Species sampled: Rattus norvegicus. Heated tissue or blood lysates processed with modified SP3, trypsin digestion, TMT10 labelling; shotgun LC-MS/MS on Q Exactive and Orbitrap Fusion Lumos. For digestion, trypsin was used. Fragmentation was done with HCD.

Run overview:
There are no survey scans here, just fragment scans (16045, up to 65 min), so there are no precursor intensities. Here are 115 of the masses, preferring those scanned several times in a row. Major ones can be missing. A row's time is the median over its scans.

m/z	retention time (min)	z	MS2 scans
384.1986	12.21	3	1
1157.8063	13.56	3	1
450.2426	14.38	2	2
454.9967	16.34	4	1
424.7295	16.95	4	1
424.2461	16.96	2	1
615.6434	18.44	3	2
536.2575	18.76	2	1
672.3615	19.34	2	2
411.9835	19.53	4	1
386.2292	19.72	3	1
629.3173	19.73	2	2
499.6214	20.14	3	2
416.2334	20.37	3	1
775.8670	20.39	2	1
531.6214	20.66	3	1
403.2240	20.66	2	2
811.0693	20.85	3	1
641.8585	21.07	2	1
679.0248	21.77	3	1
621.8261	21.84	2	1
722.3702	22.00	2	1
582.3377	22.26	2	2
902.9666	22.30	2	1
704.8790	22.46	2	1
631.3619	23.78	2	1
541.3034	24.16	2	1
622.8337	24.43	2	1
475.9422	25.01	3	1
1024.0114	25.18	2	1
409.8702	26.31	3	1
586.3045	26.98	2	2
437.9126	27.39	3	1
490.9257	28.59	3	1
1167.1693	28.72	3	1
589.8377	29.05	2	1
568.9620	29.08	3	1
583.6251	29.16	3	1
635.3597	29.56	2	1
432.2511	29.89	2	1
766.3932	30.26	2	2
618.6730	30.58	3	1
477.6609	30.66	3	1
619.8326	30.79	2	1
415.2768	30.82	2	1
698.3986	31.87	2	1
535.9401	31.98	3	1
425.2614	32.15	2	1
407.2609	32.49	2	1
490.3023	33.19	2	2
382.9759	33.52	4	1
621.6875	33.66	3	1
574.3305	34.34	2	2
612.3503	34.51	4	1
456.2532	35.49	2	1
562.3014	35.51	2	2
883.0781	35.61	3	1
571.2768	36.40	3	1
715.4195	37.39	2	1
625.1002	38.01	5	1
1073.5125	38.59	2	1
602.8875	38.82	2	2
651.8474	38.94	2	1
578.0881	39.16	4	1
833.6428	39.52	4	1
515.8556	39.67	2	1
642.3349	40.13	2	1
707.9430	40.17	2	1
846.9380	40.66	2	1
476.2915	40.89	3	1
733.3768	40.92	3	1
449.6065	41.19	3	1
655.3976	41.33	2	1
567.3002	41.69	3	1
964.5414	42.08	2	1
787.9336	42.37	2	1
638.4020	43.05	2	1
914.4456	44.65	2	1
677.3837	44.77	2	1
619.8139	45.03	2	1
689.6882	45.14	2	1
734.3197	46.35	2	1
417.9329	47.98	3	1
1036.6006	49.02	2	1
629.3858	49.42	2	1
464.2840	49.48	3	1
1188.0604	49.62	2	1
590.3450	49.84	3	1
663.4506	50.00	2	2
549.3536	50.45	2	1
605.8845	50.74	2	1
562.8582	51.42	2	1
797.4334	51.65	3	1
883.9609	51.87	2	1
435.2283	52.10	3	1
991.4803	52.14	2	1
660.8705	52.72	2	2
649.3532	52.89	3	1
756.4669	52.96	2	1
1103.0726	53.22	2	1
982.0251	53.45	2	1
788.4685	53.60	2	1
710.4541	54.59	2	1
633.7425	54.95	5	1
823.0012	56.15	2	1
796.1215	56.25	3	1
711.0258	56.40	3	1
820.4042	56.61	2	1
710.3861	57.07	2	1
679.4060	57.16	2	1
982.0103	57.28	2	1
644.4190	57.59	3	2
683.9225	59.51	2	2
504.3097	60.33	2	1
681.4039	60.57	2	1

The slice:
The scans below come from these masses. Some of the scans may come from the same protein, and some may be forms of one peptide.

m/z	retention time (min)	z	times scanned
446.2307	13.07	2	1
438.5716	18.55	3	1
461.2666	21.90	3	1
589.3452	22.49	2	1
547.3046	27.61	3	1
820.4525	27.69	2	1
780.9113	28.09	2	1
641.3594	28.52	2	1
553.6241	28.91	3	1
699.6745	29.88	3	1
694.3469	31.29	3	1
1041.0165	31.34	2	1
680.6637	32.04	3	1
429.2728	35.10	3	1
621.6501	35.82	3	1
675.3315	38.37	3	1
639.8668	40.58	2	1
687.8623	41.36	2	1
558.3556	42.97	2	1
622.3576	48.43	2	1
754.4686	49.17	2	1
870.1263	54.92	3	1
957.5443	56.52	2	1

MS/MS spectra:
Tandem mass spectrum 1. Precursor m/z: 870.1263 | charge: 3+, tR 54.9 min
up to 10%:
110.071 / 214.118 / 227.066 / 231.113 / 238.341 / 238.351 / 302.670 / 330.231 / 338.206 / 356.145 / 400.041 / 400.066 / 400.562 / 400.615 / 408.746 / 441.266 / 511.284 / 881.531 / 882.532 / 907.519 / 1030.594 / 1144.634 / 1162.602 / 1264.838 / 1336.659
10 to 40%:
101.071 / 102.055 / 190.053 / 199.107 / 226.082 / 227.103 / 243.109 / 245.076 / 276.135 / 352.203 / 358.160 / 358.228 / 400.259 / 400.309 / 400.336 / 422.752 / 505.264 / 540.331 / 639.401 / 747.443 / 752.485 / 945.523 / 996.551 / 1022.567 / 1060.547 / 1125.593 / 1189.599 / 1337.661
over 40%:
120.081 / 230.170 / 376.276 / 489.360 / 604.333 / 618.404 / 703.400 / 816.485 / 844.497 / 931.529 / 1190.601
Top candidate: (tmt)-QM(ox)VVLEDEFQNVSPEELK(tmt) (0.99)
Source protein: Glia maturation factor gamma (Gmfg, Q80T18)
Peak labels: immonium Q = 101.071, immonium E = 102.055, immonium F = 120.081, internal PE-CO = 199.107, internal NV = 214.118, internal ED-H2O = 227.066, internal PE = 227.103, intact tag = 230.170, internal QN = 243.109, internal ED = 245.076, internal FQ = 276.135, a1 = 330.231, internal PEE = 356.145, internal LED = 358.160, b1 = 358.228, y1 = 376.276, y5++ = 422.752, b2-CH4SO = 441.266, y2 = 489.360, b2 = 505.264, b3-CH4SO = 540.331, b3 = 604.333, y3 = 618.404, b4-CH4SO = 639.401, b4 = 703.400, y4 = 747.443, b5-CH4SO = 752.485, b5 = 816.485, y5 = 844.497, b6-CH4SO = 881.531, y6 = 931.529, b6 = 945.523, b7-CH4SO = 996.551, y7 = 1030.594, b7 = 1060.547, b8-CH4SO = 1125.593, y8 = 1144.634, b8 = 1189.599, b8 13C = 1190.601, b9 = 1336.659

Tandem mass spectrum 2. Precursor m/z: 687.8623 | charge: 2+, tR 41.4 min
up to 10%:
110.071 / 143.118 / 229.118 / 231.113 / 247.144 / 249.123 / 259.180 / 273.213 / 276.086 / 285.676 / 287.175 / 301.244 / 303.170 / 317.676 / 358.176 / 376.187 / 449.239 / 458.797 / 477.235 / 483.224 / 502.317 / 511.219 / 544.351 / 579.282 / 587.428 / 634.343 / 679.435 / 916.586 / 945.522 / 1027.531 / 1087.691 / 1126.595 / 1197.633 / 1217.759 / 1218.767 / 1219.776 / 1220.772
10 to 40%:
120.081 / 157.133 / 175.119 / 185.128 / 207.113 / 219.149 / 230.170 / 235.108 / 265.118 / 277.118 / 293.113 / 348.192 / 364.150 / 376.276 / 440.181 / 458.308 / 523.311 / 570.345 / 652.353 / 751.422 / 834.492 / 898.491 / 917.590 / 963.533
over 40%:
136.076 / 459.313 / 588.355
Top candidate: IAYEFVEM(ox)K(tmt) (0.99)
Source protein: Adenosine deaminase (Ada, Q920P6)
Peak labels: immonium F = 120.081, immonium Y = 136.076, a2 = 157.133, b2 = 185.128, intact tag = 230.170, b3 = 348.192, internal EFV-H2O = 358.176, internal AYE = 364.150, internal EFV = 376.187, y1 = 376.276, internal YEF = 440.181, a4 = 449.239, y2-CH4SO = 459.313, b4 = 477.235, internal AYEF = 511.219, y2 = 523.311, y3-CH4SO = 588.355, y3-H2O = 634.343, y3 = 652.353, y4 = 751.422, y5-CH4SO = 834.492, y5 = 898.491, y6-CH4SO = 963.533, y6 = 1027.531, y7-CH4SO = 1126.595, y8-CH4SO = 1197.633

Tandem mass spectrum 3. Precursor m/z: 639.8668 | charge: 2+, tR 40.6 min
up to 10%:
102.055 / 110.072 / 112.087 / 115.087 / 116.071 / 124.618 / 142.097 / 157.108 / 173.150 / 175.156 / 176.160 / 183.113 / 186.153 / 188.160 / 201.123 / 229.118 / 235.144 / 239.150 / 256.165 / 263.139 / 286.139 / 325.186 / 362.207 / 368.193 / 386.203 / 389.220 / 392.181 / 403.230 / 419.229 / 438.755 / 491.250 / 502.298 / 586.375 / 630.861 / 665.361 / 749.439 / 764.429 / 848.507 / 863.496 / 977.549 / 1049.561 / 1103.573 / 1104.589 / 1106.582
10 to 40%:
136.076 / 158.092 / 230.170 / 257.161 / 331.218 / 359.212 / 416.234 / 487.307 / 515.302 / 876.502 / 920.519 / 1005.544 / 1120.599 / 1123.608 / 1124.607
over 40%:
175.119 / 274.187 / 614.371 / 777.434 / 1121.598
Top candidate: (tmt)-EGVVYVEVR (0.99)
Source protein: Adenosine deaminase (Ada, Q920P6)
Peak labels: immonium E = 102.055, immonium R-NH3 = 112.087, immonium Y = 136.076, y1-H2O = 157.108, y1-NH3 = 158.092, y1 = 175.119, internal VE-CO = 201.123, internal VE = 229.118, intact tag = 230.170, internal VY-CO = 235.144, internal GVV = 256.165, y2-NH3 = 257.161, internal VY = 263.139, y2 = 274.187, a1 = 331.218, b1 = 359.212, internal VVY = 362.207, y3-NH3 = 386.203, internal YVE = 392.181, y3 = 403.230, b2 = 416.234, internal GVVY = 419.229, a3 = 487.307, internal VYVE = 491.250, y4 = 502.298, b3 = 515.302, a4 = 586.375, b4 = 614.371, parent-H2O++ = 630.861, y5 = 665.361, a5 = 749.439, y6 = 764.429, b5 = 777.434, a6 = 848.507, y7 = 863.496, b6 = 876.502, y8 = 920.519, a7 = 977.549, b7 = 1005.544

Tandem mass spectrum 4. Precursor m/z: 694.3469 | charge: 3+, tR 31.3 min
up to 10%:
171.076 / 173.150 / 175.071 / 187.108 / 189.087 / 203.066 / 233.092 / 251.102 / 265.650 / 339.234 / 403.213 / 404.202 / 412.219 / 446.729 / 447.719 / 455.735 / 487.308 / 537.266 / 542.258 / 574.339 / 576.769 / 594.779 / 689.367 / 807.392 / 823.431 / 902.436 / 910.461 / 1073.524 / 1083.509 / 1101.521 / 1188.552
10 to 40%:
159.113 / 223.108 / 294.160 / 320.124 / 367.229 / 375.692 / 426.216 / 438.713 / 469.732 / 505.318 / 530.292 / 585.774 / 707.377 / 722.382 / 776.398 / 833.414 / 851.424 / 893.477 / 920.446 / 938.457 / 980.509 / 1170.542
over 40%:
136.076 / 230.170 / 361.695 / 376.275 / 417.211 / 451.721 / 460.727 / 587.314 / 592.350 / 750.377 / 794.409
Top candidate: (tmt)-HYGYTSYSVSDSEK(tmt) (0.99)
Source protein: Cathepsin B (Ctsb, P00787)
Peak labels: immonium Y = 136.076, internal SV-CO = 159.113, internal TS-H2O = 171.076, internal SD-CO = 175.071, internal SV = 187.108, internal TS = 189.087, internal SD = 203.066, internal SY-CO = 223.108, intact tag = 230.170, internal SY-H2O = 233.092, internal SY = 251.102, b2++ = 265.650, b3++ = 294.160, a1 = 339.234, b1 = 367.229, b4++ = 375.692, y1 = 376.275, b5-H2O++ = 417.211, b5++ = 426.216, b6-H2O++ = 460.727, b6++ = 469.732, y2-H2O = 487.308, y2 = 505.318, b2 = 530.292, b7-H2O++ = 542.258, y3-H2O = 574.339, b8-H2O++ = 585.774, b3 = 587.314, y3 = 592.350, b8++ = 594.779, y4-H2O = 689.367, y4 = 707.377, a4 = 722.382, b4 = 750.377, y5-H2O = 776.398, y5 = 794.409, a5 = 823.431, b5-H2O = 833.414, b5 = 851.424, y6 = 893.477, a6 = 910.461, b6-H2O = 920.446, b6 = 938.457, y7 = 980.509, a7 = 1073.524, b7-H2O = 1083.509, b7 = 1101.521, b8-H2O = 1170.542, b8 = 1188.552

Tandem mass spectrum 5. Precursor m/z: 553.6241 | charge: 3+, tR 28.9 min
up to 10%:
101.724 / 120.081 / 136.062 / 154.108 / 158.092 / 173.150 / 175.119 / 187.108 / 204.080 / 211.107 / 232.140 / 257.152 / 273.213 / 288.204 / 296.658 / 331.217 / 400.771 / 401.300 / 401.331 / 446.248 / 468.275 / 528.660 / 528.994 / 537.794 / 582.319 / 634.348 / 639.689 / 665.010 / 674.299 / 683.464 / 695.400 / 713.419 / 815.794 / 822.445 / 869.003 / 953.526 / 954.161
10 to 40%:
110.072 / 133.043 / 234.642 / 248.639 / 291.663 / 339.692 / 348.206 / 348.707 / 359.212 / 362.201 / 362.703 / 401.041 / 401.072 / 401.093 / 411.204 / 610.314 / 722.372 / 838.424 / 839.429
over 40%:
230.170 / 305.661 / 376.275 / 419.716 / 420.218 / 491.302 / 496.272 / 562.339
Top candidate: (tmt)-EHNLDVC(cam)ADK(tmt) (0.99)
Source protein: NADPH oxidase 2 (Cybb, A0A9K3Y6N7)
Peak labels: immonium H = 110.072, immonium C(cam) = 133.043, intact tag = 230.170, b2++ = 248.639, b3-H2O++ = 296.658, b3++ = 305.661, a1 = 331.217, b1 = 359.212, b4++ = 362.201, y1 = 376.275, b5-NH3++ = 411.204, b5++ = 419.716, b5++ 13C = 420.218, a2 = 468.275, y2 = 491.302, b2 = 496.272, y3 = 562.339, a3 = 582.319, b3 = 610.314, y4 = 722.372, b5 = 838.424

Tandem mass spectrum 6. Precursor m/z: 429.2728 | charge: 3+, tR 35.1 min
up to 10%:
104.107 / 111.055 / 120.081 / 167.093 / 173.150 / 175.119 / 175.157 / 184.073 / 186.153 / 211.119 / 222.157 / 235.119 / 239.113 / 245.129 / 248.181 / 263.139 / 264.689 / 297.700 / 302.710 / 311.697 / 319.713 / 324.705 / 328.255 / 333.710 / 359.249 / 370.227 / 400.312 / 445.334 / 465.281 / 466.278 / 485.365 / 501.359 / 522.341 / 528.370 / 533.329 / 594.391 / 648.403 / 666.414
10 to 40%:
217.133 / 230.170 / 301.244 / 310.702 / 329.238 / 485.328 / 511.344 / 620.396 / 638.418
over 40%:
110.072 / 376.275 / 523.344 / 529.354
Top candidate: (tmt)-VVTHPFK(tmt) (0.95)
Source protein: NADPH oxidase 2 (Cybb, A0A9K3Y6N7)
Peak labels: immonium H = 110.072, immonium F = 120.081, internal TH-CO = 211.119, internal PF-CO = 217.133, intact tag = 230.170, internal HP = 235.119, internal TH = 239.113, internal PF = 245.129, a1 = 301.244, y3++ = 310.702, b4-H2O++ = 324.705, b1 = 329.238, b4++ = 333.710, y1-NH3 = 359.249, y1 = 376.275, a2 = 400.312, a3 = 501.359, b3-H2O = 511.344, y2 = 523.344, b3 = 529.354, y3 = 620.396, a4 = 638.418, b4-H2O = 648.403, b4 = 666.414

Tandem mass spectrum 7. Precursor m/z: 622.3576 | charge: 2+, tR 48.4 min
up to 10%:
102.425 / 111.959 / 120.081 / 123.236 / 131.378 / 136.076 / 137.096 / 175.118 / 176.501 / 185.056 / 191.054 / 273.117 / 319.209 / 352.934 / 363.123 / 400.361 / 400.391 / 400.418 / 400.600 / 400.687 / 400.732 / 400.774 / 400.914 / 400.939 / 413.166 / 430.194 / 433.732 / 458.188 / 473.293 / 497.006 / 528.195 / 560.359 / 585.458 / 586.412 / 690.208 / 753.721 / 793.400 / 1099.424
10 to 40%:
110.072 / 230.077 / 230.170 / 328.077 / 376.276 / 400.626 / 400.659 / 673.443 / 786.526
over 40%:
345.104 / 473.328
Top candidate: DNDLISLPK(tmt) (0.99)
Source protein: Ras suppressor protein 1 (Rsu1, A0A8I5ZQM5)
Peak labels: b2 = 230.077, intact tag = 230.170, b3-NH3 = 328.077, b3 = 345.104, y1 = 376.276, a4 = 430.194, b4 = 458.188, y2 = 473.328, y3 = 586.412, y4 = 673.443, y5 = 786.526

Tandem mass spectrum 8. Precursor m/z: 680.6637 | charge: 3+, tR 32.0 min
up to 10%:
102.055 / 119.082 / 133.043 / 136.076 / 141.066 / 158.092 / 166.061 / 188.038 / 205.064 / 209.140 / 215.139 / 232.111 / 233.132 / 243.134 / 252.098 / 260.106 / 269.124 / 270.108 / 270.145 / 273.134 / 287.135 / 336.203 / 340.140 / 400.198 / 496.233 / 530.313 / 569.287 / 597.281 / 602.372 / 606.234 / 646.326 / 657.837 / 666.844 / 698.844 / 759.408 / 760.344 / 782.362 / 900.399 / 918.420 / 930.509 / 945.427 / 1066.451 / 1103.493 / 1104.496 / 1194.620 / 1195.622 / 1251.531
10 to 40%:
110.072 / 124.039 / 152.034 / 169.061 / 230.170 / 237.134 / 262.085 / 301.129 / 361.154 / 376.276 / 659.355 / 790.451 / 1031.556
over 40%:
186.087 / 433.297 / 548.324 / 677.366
Top candidate: GQTC(cam)VVHYTGM(ox)LEDGK(tmt) (0.99)
Source protein: Peptidyl-prolyl cis-trans isomerase FKBP1A (Fkbp1a, Q62658)
Peak labels: immonium E = 102.055, immonium H = 110.072, immonium C(cam) = 133.043, immonium Y = 136.076, a2 = 158.092, b2-NH3 = 169.061, b2 = 186.087, internal GM(ox) = 205.064, internal VH-CO = 209.140, internal LE-CO = 215.139, intact tag = 230.170, internal C(cam)V-CO = 232.111, internal VH = 237.134, internal LE = 243.134, internal C(cam)V = 260.106, internal TC(cam) = 262.085, b3-H2O = 269.124, b3-NH3 = 270.108, internal HY-CO = 273.134, b3 = 287.135, internal HY = 301.129, internal VVH = 336.203, internal TC(cam)V = 361.154, y1 = 376.276, internal VHY = 400.198, y2 = 433.297, internal C(cam)VVH = 496.233, y3-H2O = 530.313, y3 = 548.324, y4-H2O = 659.355, y4 = 677.366, b7 = 782.362, y5 = 790.451, y7-CH4SO = 930.509, b8 = 945.427, y8-CH4SO = 1031.556, b10 = 1103.493, b10 13C = 1104.496, y9-CH4SO = 1194.620, y9-CH4SO 13C = 1195.622

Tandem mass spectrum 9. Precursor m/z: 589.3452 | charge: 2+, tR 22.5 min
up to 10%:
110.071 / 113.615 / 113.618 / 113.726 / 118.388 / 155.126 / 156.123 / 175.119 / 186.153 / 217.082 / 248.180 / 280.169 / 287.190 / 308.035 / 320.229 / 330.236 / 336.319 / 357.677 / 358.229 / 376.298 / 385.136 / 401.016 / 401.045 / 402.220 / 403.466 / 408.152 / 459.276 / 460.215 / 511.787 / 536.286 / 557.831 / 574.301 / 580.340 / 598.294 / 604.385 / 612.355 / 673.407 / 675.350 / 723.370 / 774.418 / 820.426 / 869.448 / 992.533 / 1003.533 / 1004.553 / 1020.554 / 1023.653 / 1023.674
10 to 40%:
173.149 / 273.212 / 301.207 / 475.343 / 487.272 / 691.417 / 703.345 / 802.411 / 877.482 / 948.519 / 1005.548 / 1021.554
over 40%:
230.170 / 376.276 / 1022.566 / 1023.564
Top candidate: (tmt)-AGESEVK(tmt) (0.99)
Source protein: WDFY family member 4 (Wdfy4, D4A748)
Peak labels: intact tag = 230.170, a1 = 273.212, b1 = 301.207, a2 = 330.236, b2 = 358.229, y1 = 376.276, y5-NH3++ = 402.220, a3 = 459.276, y2 = 475.343, b3 = 487.272, b4 = 574.301, parent-H2O++ = 580.340, y3 = 604.385, y4-H2O = 673.407, a5 = 675.350, y4 = 691.417, b5 = 703.345, a6 = 774.418, b6 = 802.411, y6 = 877.482

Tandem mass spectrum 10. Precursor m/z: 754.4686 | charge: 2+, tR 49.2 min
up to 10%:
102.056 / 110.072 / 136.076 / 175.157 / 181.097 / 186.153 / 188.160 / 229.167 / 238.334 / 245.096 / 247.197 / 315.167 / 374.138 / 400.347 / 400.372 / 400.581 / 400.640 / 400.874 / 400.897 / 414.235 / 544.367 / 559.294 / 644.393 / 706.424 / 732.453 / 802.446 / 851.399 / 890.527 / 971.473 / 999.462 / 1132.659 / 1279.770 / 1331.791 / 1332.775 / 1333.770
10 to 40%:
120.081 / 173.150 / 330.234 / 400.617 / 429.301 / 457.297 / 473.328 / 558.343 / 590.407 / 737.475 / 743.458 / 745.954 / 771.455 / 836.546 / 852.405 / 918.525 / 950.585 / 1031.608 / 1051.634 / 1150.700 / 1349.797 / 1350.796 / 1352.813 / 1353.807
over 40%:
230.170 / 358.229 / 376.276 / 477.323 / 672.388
Top candidate: (tmt)-QVTNVFITK(tmt) (0.99)
Source protein: Ectonucleotide pyrophosphatase/phosphodiesterase family member 5 (Enpp5, P84039)
Peak labels: immonium F = 120.081, intact tag = 230.170, internal VTN = 315.167, a1 = 330.234, b1 = 358.229, y1 = 376.276, internal VTNV = 414.235, a2 = 429.301, b2 = 457.297, y2 = 477.323, b3 = 558.343, y3 = 590.407, a4 = 644.393, b4 = 672.388, y4 = 737.475, a5 = 743.458, parent-NH3++ = 745.954, b5 = 771.455, y5 = 836.546, a6 = 890.527, b6 = 918.525, y6 = 950.585, b7 = 1031.608, y7 = 1051.634, b8 = 1132.659, y8 = 1150.700
Likely co-fragmented peptide: (tmt)-AEEYEFLTPM(ox)EEAPK(tmt)/3 at m/z 753.38, with y2 = 473.328, y3 = 544.367, b3 = 559.294, y5 = 802.446, b5 = 851.399

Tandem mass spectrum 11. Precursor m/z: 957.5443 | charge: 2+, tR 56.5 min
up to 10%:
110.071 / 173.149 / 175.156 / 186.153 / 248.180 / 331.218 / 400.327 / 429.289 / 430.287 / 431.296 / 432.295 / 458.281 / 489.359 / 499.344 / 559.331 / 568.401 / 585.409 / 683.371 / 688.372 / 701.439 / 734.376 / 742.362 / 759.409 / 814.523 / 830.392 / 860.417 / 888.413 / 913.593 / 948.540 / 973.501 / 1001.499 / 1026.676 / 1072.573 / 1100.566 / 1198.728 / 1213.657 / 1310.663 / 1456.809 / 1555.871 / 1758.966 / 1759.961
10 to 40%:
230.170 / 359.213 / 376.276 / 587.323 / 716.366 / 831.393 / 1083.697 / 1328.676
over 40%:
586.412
Top candidate: (tmt)-EVEEN(deam)GIVLDPLK(tmt) (0.99)
Source protein: Ceramide transfer protein (Cert1, D4ACN6)
Peak labels: intact tag = 230.170, a1 = 331.218, b1 = 359.213, y1 = 376.276, a2 = 430.287, b2 = 458.281, y2 = 489.359, a3 = 559.331, y3-H2O = 568.401, y3 = 586.412, b3 = 587.323, a4 = 688.372, y4 = 701.439, b4 = 716.366, y5 = 814.523, b5 = 831.393, a6 = 860.417, b6 = 888.413, y6 = 913.593, parent-H2O++ = 948.540, a7 = 973.501, b7 = 1001.499, y7 = 1026.676, a8 = 1072.573, y8 = 1083.697, b8 = 1100.566, y9 = 1198.728, b9 = 1213.657, b10-H2O = 1310.663, b10 = 1328.676, y11 = 1456.809, y12 = 1555.871

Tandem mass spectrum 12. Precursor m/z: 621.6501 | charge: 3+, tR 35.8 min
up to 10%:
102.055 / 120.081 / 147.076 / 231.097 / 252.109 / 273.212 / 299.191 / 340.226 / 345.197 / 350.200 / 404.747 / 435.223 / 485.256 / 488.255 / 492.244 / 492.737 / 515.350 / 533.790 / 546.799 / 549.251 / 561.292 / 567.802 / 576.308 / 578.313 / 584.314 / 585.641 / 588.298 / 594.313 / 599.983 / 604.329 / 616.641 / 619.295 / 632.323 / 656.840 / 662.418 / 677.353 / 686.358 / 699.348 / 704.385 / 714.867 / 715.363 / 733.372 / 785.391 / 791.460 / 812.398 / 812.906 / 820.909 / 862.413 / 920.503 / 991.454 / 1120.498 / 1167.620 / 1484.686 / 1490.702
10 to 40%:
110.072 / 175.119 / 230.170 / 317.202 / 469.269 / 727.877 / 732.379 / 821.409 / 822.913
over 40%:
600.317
Top candidate: (tmt)-DM(ox)GFTEEEFK(tmt)R (0.99)
Source protein: Adenosine deaminase (Ada, Q920P6)
Peak labels: immonium E = 102.055, immonium F = 120.081, y1 = 175.119, intact tag = 230.170, a1 = 317.202, y3++ = 340.226, b1 = 345.197, y4++ = 404.747, y5++ = 469.269, b3-CH4SO = 485.256, y2-NH3 = 515.350, y6++ = 533.790, b3 = 549.251, y7++ = 584.314, parent-CH4SO+++ = 600.317, b4-CH4SO = 632.323, y3-NH3 = 662.418, y9-H2O++ = 677.353, y9++ = 686.358, b5-CH4SO = 733.372, y4-NH3 = 791.460, b6-CH4SO = 862.413, y5-NH3 = 920.503, b7-CH4SO = 991.454, b8-CH4SO = 1120.498, y7 = 1167.620

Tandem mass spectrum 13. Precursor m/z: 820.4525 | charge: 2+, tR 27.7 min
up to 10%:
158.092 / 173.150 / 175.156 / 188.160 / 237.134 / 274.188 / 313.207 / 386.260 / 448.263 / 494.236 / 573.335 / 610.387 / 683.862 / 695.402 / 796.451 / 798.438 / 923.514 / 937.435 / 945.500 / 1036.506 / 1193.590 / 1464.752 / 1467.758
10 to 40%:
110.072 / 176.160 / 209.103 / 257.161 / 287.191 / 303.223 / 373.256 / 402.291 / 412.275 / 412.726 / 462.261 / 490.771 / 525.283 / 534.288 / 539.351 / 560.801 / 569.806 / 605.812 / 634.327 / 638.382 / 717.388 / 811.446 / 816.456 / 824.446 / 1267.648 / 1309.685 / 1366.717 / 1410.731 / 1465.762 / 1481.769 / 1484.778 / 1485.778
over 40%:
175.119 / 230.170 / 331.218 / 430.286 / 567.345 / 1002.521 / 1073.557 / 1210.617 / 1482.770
Top candidate: (tmt)-TVHAGEVGSAEVVR (0.99)
Source protein: Adenosine deaminase (Ada, Q920P6)
Peak labels: immonium H = 110.072, y1-NH3 = 158.092, y1 = 175.119, internal HA = 209.103, intact tag = 230.170, internal VH = 237.134, y2-NH3 = 257.161, y2 = 274.188, a1 = 303.223, b1 = 331.218, y3 = 373.256, a2 = 402.291, b2-H2O = 412.275, b2 = 430.286, b7++ = 462.261, b8++ = 490.771, b9-H2O++ = 525.283, b9++ = 534.288, a3 = 539.351, b10-H2O++ = 560.801, b3 = 567.345, b10++ = 569.806, y5 = 573.335, y12++ = 605.812, a4 = 610.387, b11++ = 634.327, b4 = 638.382, b12++ = 683.862, b5 = 695.402, y7 = 717.388, a6 = 796.451, y8-H2O = 798.438, parent-H2O++ = 811.446, y8 = 816.456, b6 = 824.446, b7 = 923.514, y9 = 945.500, y10 = 1002.521, y11 = 1073.557, y12-NH3 = 1193.590, y12 = 1210.617, b11 = 1267.648, y13 = 1309.685, b12 = 1366.717

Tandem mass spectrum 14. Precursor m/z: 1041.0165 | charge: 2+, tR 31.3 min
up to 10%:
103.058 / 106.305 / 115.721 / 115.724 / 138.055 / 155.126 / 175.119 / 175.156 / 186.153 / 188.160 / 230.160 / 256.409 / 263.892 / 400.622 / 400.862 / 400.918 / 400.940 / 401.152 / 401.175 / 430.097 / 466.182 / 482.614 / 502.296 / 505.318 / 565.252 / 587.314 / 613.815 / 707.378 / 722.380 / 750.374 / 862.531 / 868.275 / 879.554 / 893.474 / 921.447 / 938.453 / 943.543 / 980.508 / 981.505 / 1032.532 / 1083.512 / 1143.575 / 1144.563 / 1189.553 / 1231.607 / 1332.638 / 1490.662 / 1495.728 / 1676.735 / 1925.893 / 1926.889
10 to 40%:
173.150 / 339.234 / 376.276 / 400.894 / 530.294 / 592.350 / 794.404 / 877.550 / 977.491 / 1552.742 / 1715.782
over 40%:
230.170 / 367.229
Same neutral mass as scan 4, in a different charge state and at about the same time. Recurring here: that scan's b6, y1, y2, y3, y4, y5, y6 and y7.
Top candidate: (tmt)-HYGYTSYSVSDSEK(tmt) (0.99)
Source protein: Cathepsin B (Ctsb, P00787)
Peak labels: intact tag = 230.170, a1 = 339.234, b1 = 367.229, y1 = 376.276, a2 = 502.296, y2 = 505.318, b2 = 530.294, b3 = 587.314, y3 = 592.350, y4 = 707.378, a4 = 722.380, b4 = 750.374, y5 = 794.404, y6 = 893.474, b6 = 938.453, y7 = 980.508, b7-H2O = 1083.512, y8 = 1143.575

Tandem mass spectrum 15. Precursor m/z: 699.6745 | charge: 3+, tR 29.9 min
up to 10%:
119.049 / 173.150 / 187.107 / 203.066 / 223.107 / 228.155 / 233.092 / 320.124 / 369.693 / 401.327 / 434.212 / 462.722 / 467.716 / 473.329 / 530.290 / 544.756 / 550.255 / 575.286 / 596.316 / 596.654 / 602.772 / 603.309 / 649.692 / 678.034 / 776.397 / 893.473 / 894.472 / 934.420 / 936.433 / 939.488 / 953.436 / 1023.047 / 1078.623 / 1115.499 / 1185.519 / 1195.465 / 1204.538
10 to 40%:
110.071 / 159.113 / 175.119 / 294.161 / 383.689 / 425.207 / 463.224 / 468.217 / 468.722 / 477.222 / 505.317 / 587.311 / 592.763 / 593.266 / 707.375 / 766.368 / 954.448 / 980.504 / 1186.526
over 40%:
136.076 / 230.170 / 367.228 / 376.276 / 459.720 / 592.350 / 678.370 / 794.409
Top candidate: no reliable match

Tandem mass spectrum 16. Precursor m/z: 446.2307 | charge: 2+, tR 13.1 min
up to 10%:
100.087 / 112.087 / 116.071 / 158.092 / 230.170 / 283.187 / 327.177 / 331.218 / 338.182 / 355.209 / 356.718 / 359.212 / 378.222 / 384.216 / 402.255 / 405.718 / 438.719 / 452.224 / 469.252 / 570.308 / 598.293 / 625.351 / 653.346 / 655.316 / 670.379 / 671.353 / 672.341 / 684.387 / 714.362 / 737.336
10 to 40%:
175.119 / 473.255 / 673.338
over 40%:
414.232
Top candidate: unassigned

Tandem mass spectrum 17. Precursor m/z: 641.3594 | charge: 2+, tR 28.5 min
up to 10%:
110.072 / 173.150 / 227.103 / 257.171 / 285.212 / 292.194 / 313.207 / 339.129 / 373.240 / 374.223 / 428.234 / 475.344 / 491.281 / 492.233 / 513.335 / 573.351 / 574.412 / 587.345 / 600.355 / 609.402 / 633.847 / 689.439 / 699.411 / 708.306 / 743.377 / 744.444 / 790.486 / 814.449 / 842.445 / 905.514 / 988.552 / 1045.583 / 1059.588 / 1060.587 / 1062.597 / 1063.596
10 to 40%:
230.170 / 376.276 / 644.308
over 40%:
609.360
Top candidate: (tmt)-M(ox)DTDVVK(tmt) (0.99)
Source protein: Ubiquitin-conjugating enzyme E2 H (Ube2h, M0R4P9)
Peak labels: intact tag = 230.170, y1 = 376.276, b2-CH4SO = 428.234, y2 = 475.344, b2 = 492.233, y3 = 574.412, parent-CH4SO++ = 609.360, b4-CH4SO = 644.308, y4 = 689.439, b4 = 708.306, b5-CH4SO = 743.377, y5 = 790.486, b6-CH4SO = 842.445, y6 = 905.514

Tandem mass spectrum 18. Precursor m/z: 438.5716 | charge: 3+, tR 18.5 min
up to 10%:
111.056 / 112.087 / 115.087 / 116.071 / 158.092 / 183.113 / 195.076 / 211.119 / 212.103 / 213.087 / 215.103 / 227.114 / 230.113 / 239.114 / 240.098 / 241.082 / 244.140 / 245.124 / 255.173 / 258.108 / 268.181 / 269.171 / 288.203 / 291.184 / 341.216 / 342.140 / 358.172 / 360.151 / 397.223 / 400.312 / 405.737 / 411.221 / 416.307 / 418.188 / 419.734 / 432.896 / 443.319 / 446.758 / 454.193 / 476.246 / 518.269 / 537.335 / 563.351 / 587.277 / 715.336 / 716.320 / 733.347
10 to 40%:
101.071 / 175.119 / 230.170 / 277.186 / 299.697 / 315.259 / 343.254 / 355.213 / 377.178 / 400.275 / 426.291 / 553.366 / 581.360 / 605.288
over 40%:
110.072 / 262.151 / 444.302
Top candidate: (tmt)-ITHQEVDSR (0.99)
Source protein: Histone-lysine N-methyltransferase SETD7 (Setd7, A0A8I6A0F7)
Peak labels: immonium Q = 101.071, immonium H = 110.072, immonium R-NH3 = 112.087, y1-NH3 = 158.092, y1 = 175.119, internal TH-CO = 211.119, internal VD = 215.103, y4-NH3++ = 230.113, intact tag = 230.170, internal TH = 239.114, internal QE-H2O = 240.098, y2-H2O = 244.140, y2-NH3 = 245.124, internal QE = 258.108, y2 = 262.151, b3++ = 291.184, a1 = 315.259, b1 = 343.254, b4++ = 355.213, y6-H2O++ = 358.172, y3-NH3 = 360.151, y3 = 377.178, b5-NH3++ = 411.221, a2 = 416.307, b5++ = 419.734, b2-H2O = 426.291, parent-NH3+++ = 432.896, b2 = 444.302, y4 = 476.246, b7-NH3++ = 518.269, a3 = 553.366, b3-H2O = 563.351, b3 = 581.360, y5-H2O = 587.277, y5 = 605.288, y6-H2O = 715.336, y6-NH3 = 716.320, y6 = 733.347

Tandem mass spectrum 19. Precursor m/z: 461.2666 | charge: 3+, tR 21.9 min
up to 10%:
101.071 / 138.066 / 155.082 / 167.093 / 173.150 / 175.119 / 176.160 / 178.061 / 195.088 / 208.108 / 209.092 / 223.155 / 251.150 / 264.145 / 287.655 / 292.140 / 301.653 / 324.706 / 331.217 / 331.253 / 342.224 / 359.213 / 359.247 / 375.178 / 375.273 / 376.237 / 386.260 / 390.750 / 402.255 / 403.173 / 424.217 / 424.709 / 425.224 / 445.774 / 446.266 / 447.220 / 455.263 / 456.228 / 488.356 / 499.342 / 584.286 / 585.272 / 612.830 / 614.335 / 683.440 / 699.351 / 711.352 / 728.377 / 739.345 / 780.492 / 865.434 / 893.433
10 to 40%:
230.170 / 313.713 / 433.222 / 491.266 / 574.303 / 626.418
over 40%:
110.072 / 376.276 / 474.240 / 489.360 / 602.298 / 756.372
Top candidate: (tmt)-EDQPGHIK(tmt) (0.99)
Source protein: Zinc finger protein 592 (Predicted) (Zfp592, A6JCE7)
Peak labels: immonium Q = 101.071, immonium H = 110.072, internal PG = 155.082, internal GH-CO = 167.093, internal GH = 195.088, internal HI-CO = 223.155, intact tag = 230.170, internal HI = 251.150, internal PGH = 292.140, y3++ = 313.713, a1 = 331.217, y4++ = 342.224, b1 = 359.213, y1-NH3 = 359.247, y1 = 376.276, y5++ = 390.750, y6-NH3++ = 446.266, b6++ = 447.220, parent-H2O+++ = 455.263, b2-H2O = 456.228, b2 = 474.240, y2 = 489.360, a3 = 574.303, b3-H2O = 584.286, b3-NH3 = 585.272, b3 = 602.298, y3 = 626.418, y4 = 683.440, b4 = 699.351, a5 = 728.377, b5-NH3 = 739.345, b5 = 756.372, y5 = 780.492, a6 = 865.434, b6 = 893.433

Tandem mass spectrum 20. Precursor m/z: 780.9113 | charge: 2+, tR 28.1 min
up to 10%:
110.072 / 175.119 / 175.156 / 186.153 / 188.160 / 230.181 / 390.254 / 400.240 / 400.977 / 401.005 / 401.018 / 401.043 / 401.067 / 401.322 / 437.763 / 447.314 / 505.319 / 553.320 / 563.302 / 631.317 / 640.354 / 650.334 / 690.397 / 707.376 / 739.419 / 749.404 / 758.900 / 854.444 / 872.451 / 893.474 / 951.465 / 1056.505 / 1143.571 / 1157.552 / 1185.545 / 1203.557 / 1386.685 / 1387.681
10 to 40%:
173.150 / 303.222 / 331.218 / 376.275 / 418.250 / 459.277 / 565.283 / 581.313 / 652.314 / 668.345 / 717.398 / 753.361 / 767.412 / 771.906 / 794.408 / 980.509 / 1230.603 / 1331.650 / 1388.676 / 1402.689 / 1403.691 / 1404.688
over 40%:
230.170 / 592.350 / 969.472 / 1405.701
Against scan 14, this peptide measures about 520.21 Da lighter. Shared peaks include scan 14's y1, y2, y3, y4, y5, y6, y7 and y8. Shifted by that mass: that scan's b6 to 418.250 (b2 here).
Top candidate: (tmt)-TSYSVSDSEK(tmt) (0.99)
Source protein: Cathepsin B (Ctsb, P00787)
Peak labels: intact tag = 230.170, a1 = 303.222, b1 = 331.218, y1 = 376.275, a2 = 390.254, b2-H2O = 400.240, b2 = 418.250, y2 = 505.319, a3 = 553.320, b3-H2O = 563.302, b3 = 581.313, y3 = 592.350, a4 = 640.354, b4-H2O = 650.334, b4 = 668.345, y4 = 707.376, a5 = 739.419, b5-H2O = 749.404, b5 = 767.412, parent-H2O++ = 771.906, y5 = 794.408, b6 = 854.444, y6 = 893.474, b7-H2O = 951.465, b7 = 969.472, y7 = 980.509, b8 = 1056.505, y8 = 1143.571, a9 = 1157.552, b9 = 1185.545, y9 = 1230.603

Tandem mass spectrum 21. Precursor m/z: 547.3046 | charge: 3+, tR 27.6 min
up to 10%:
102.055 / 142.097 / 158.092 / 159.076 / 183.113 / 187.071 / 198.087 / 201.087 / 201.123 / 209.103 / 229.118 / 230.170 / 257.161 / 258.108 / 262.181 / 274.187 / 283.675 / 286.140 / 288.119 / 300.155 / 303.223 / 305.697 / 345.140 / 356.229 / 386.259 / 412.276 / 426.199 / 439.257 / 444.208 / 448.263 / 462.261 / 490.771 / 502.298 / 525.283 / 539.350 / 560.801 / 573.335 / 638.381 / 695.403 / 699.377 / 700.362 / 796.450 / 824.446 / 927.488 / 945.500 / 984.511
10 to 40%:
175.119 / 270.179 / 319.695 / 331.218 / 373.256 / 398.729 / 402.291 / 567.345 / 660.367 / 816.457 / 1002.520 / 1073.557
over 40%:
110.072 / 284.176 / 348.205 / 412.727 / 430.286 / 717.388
The same neutral mass as scan 13, at another charge and at about the same time. The peaks in common include scan 13's y2, y3, y5, y7, y8, y9, y10 and y11.
Top candidate: (tmt)-TVHAGEVGSAEVVR (0.99)
Source protein: Adenosine deaminase (Ada, Q920P6)
Peak labels: immonium E = 102.055, immonium H = 110.072, y1-NH3 = 158.092, internal SA = 159.076, y1 = 175.119, internal GE = 187.071, internal AE = 201.087, internal EV-CO = 201.123, internal HA = 209.103, internal EV = 229.118, intact tag = 230.170, y2-NH3 = 257.161, internal AGE = 258.108, y2 = 274.187, b3++ = 284.176, internal GEV = 286.140, internal SAE = 288.119, internal AEV = 300.155, a1 = 303.223, b4++ = 319.695, b1 = 331.218, internal GSAE = 345.140, b5++ = 348.205, y3-NH3 = 356.229, y3 = 373.256, a2 = 402.291, b2-H2O = 412.276, b6++ = 412.727, b2 = 430.286, b7++ = 462.261, b8++ = 490.771, y4 = 502.298, b9-H2O++ = 525.283, a3 = 539.350, b10-H2O++ = 560.801, b3 = 567.345, y5 = 573.335, b4 = 638.381, y6 = 660.367, b5 = 695.403, y7-H2O = 699.377, y7-NH3 = 700.362, y7 = 717.388, a6 = 796.450, y8 = 816.457, b6 = 824.446, y9-H2O = 927.488, y9 = 945.500, y10-H2O = 984.511, y10 = 1002.520, y11 = 1073.557

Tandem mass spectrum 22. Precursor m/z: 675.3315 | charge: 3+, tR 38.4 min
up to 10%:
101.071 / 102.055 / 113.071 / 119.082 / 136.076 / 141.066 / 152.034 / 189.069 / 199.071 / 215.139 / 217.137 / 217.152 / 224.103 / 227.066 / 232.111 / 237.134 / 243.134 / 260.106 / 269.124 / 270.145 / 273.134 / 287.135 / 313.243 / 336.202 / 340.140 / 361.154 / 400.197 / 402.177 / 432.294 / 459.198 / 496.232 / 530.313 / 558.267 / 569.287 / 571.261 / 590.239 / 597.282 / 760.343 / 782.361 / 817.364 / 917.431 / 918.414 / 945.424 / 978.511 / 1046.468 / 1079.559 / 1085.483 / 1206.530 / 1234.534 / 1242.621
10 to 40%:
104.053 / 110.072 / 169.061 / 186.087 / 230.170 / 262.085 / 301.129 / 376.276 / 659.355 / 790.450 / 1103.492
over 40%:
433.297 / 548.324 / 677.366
Compared with scan 8, this peptide measures about 16.00 Da lighter. Shared peaks include scan 8's b7, b8, b10, y1, y2, y3, y4 and y5.
Top candidate: GQTC(cam)VVHYTGMLEDGK(tmt) (0.99)
Source protein: Peptidyl-prolyl cis-trans isomerase FKBP1A (Fkbp1a, Q62658)
Peak labels: immonium Q = 101.071, immonium E = 102.055, immonium M = 104.053, immonium H = 110.072, immonium Y = 136.076, b2-NH3 = 169.061, b2 = 186.087, internal GM = 189.069, internal LE-CO = 215.139, y2++ = 217.152, intact tag = 230.170, internal C(cam)V-CO = 232.111, internal VH = 237.134, internal LE = 243.134, internal C(cam)V = 260.106, internal TC(cam) = 262.085, b3-H2O = 269.124, internal HY-CO = 273.134, b3 = 287.135, internal HY = 301.129, internal VVH = 336.202, internal TC(cam)V = 361.154, y1 = 376.276, internal VHY = 400.197, internal HYT = 402.177, y2 = 433.297, internal HYTG = 459.198, internal C(cam)VVH = 496.232, y3-H2O = 530.313, y3 = 548.324, y4-H2O = 659.355, y4 = 677.366, b7 = 782.361, y5 = 790.450, a8 = 917.431, b8 = 945.424, y7 = 978.511, b9 = 1046.468, y8 = 1079.559, b10-H2O = 1085.483, b10 = 1103.492, b11 = 1234.534, y9 = 1242.621

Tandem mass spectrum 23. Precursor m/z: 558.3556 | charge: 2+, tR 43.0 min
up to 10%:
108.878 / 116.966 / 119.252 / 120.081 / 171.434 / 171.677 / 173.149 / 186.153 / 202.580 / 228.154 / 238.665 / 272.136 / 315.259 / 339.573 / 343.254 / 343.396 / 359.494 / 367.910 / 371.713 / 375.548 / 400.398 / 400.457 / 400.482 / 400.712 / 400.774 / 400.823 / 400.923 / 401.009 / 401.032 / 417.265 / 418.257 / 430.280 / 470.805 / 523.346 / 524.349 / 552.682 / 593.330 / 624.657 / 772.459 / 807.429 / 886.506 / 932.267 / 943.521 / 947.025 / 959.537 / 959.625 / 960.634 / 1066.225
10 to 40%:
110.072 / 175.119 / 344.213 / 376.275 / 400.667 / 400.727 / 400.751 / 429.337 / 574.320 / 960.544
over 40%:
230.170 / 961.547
Top candidate: unknown

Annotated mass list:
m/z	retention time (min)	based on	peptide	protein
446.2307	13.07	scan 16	no label	-
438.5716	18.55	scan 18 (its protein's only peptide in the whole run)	(tmt)-ITHQEVDSR	Setd7 (rests on one peptide)
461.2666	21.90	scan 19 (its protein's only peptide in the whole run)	(tmt)-EDQPGHIK(tmt)	Zfp592 (rests on one peptide)
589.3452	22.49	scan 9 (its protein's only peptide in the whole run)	(tmt)-AGESEVK(tmt)	Wdfy4 (rests on one peptide)
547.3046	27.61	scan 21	(tmt)-TVHAGEVGSAEVVR	Ada
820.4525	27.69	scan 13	(tmt)-TVHAGEVGSAEVVR	Ada
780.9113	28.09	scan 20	(tmt)-TSYSVSDSEK(tmt)	Ctsb
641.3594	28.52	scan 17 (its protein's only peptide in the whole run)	(tmt)-M(ox)DTDVVK(tmt)	Ube2h (rests on one peptide)
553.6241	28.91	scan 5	(tmt)-EHNLDVC(cam)ADK(tmt)	Cybb
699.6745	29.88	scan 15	no label	-
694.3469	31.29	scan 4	(tmt)-HYGYTSYSVSDSEK(tmt)	Ctsb
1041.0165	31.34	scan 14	(tmt)-HYGYTSYSVSDSEK(tmt)	Ctsb
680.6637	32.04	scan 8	GQTC(cam)VVHYTGM(ox)LEDGK(tmt)	Fkbp1a
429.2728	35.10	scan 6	(tmt)-VVTHPFK(tmt)	Cybb
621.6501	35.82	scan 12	(tmt)-DM(ox)GFTEEEFK(tmt)R	Ada
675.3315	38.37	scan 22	GQTC(cam)VVHYTGMLEDGK(tmt)	Fkbp1a
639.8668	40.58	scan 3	(tmt)-EGVVYVEVR	Ada
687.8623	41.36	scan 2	IAYEFVEM(ox)K(tmt)	Ada
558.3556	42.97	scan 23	no label	-
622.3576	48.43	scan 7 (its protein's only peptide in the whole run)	DNDLISLPK(tmt)	Rsu1 (rests on one peptide)
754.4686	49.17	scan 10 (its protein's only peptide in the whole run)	(tmt)-QVTNVFITK(tmt)	Enpp5 (rests on one peptide)
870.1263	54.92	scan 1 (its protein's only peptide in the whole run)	(tmt)-QM(ox)VVLEDEFQNVSPEELK(tmt)	Gmfg (rests on one peptide)
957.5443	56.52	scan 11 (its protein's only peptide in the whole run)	(tmt)-EVEEN(deam)GIVLDPLK(tmt)	Cert1 (rests on one peptide)

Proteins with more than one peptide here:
- Scans 2, 3, 12, 13 and 21: 4 peptides of Adenosine deaminase (Ada, Q920P6). These scans cover residues 82-90, 93-101, 212-225 and 314-324 of its 352 residues.
- Scans 4, 14 and 20: 2 peptides of Cathepsin B (Ctsb, P00787). These scans cover residues 224-237 of its 339 residues.
- Scans 5 and 6: 2 peptides of NADPH oxidase 2 (Cybb, A0A9K3Y6N7). These scans cover residues 238-247 and 300-306 of its 570 residues.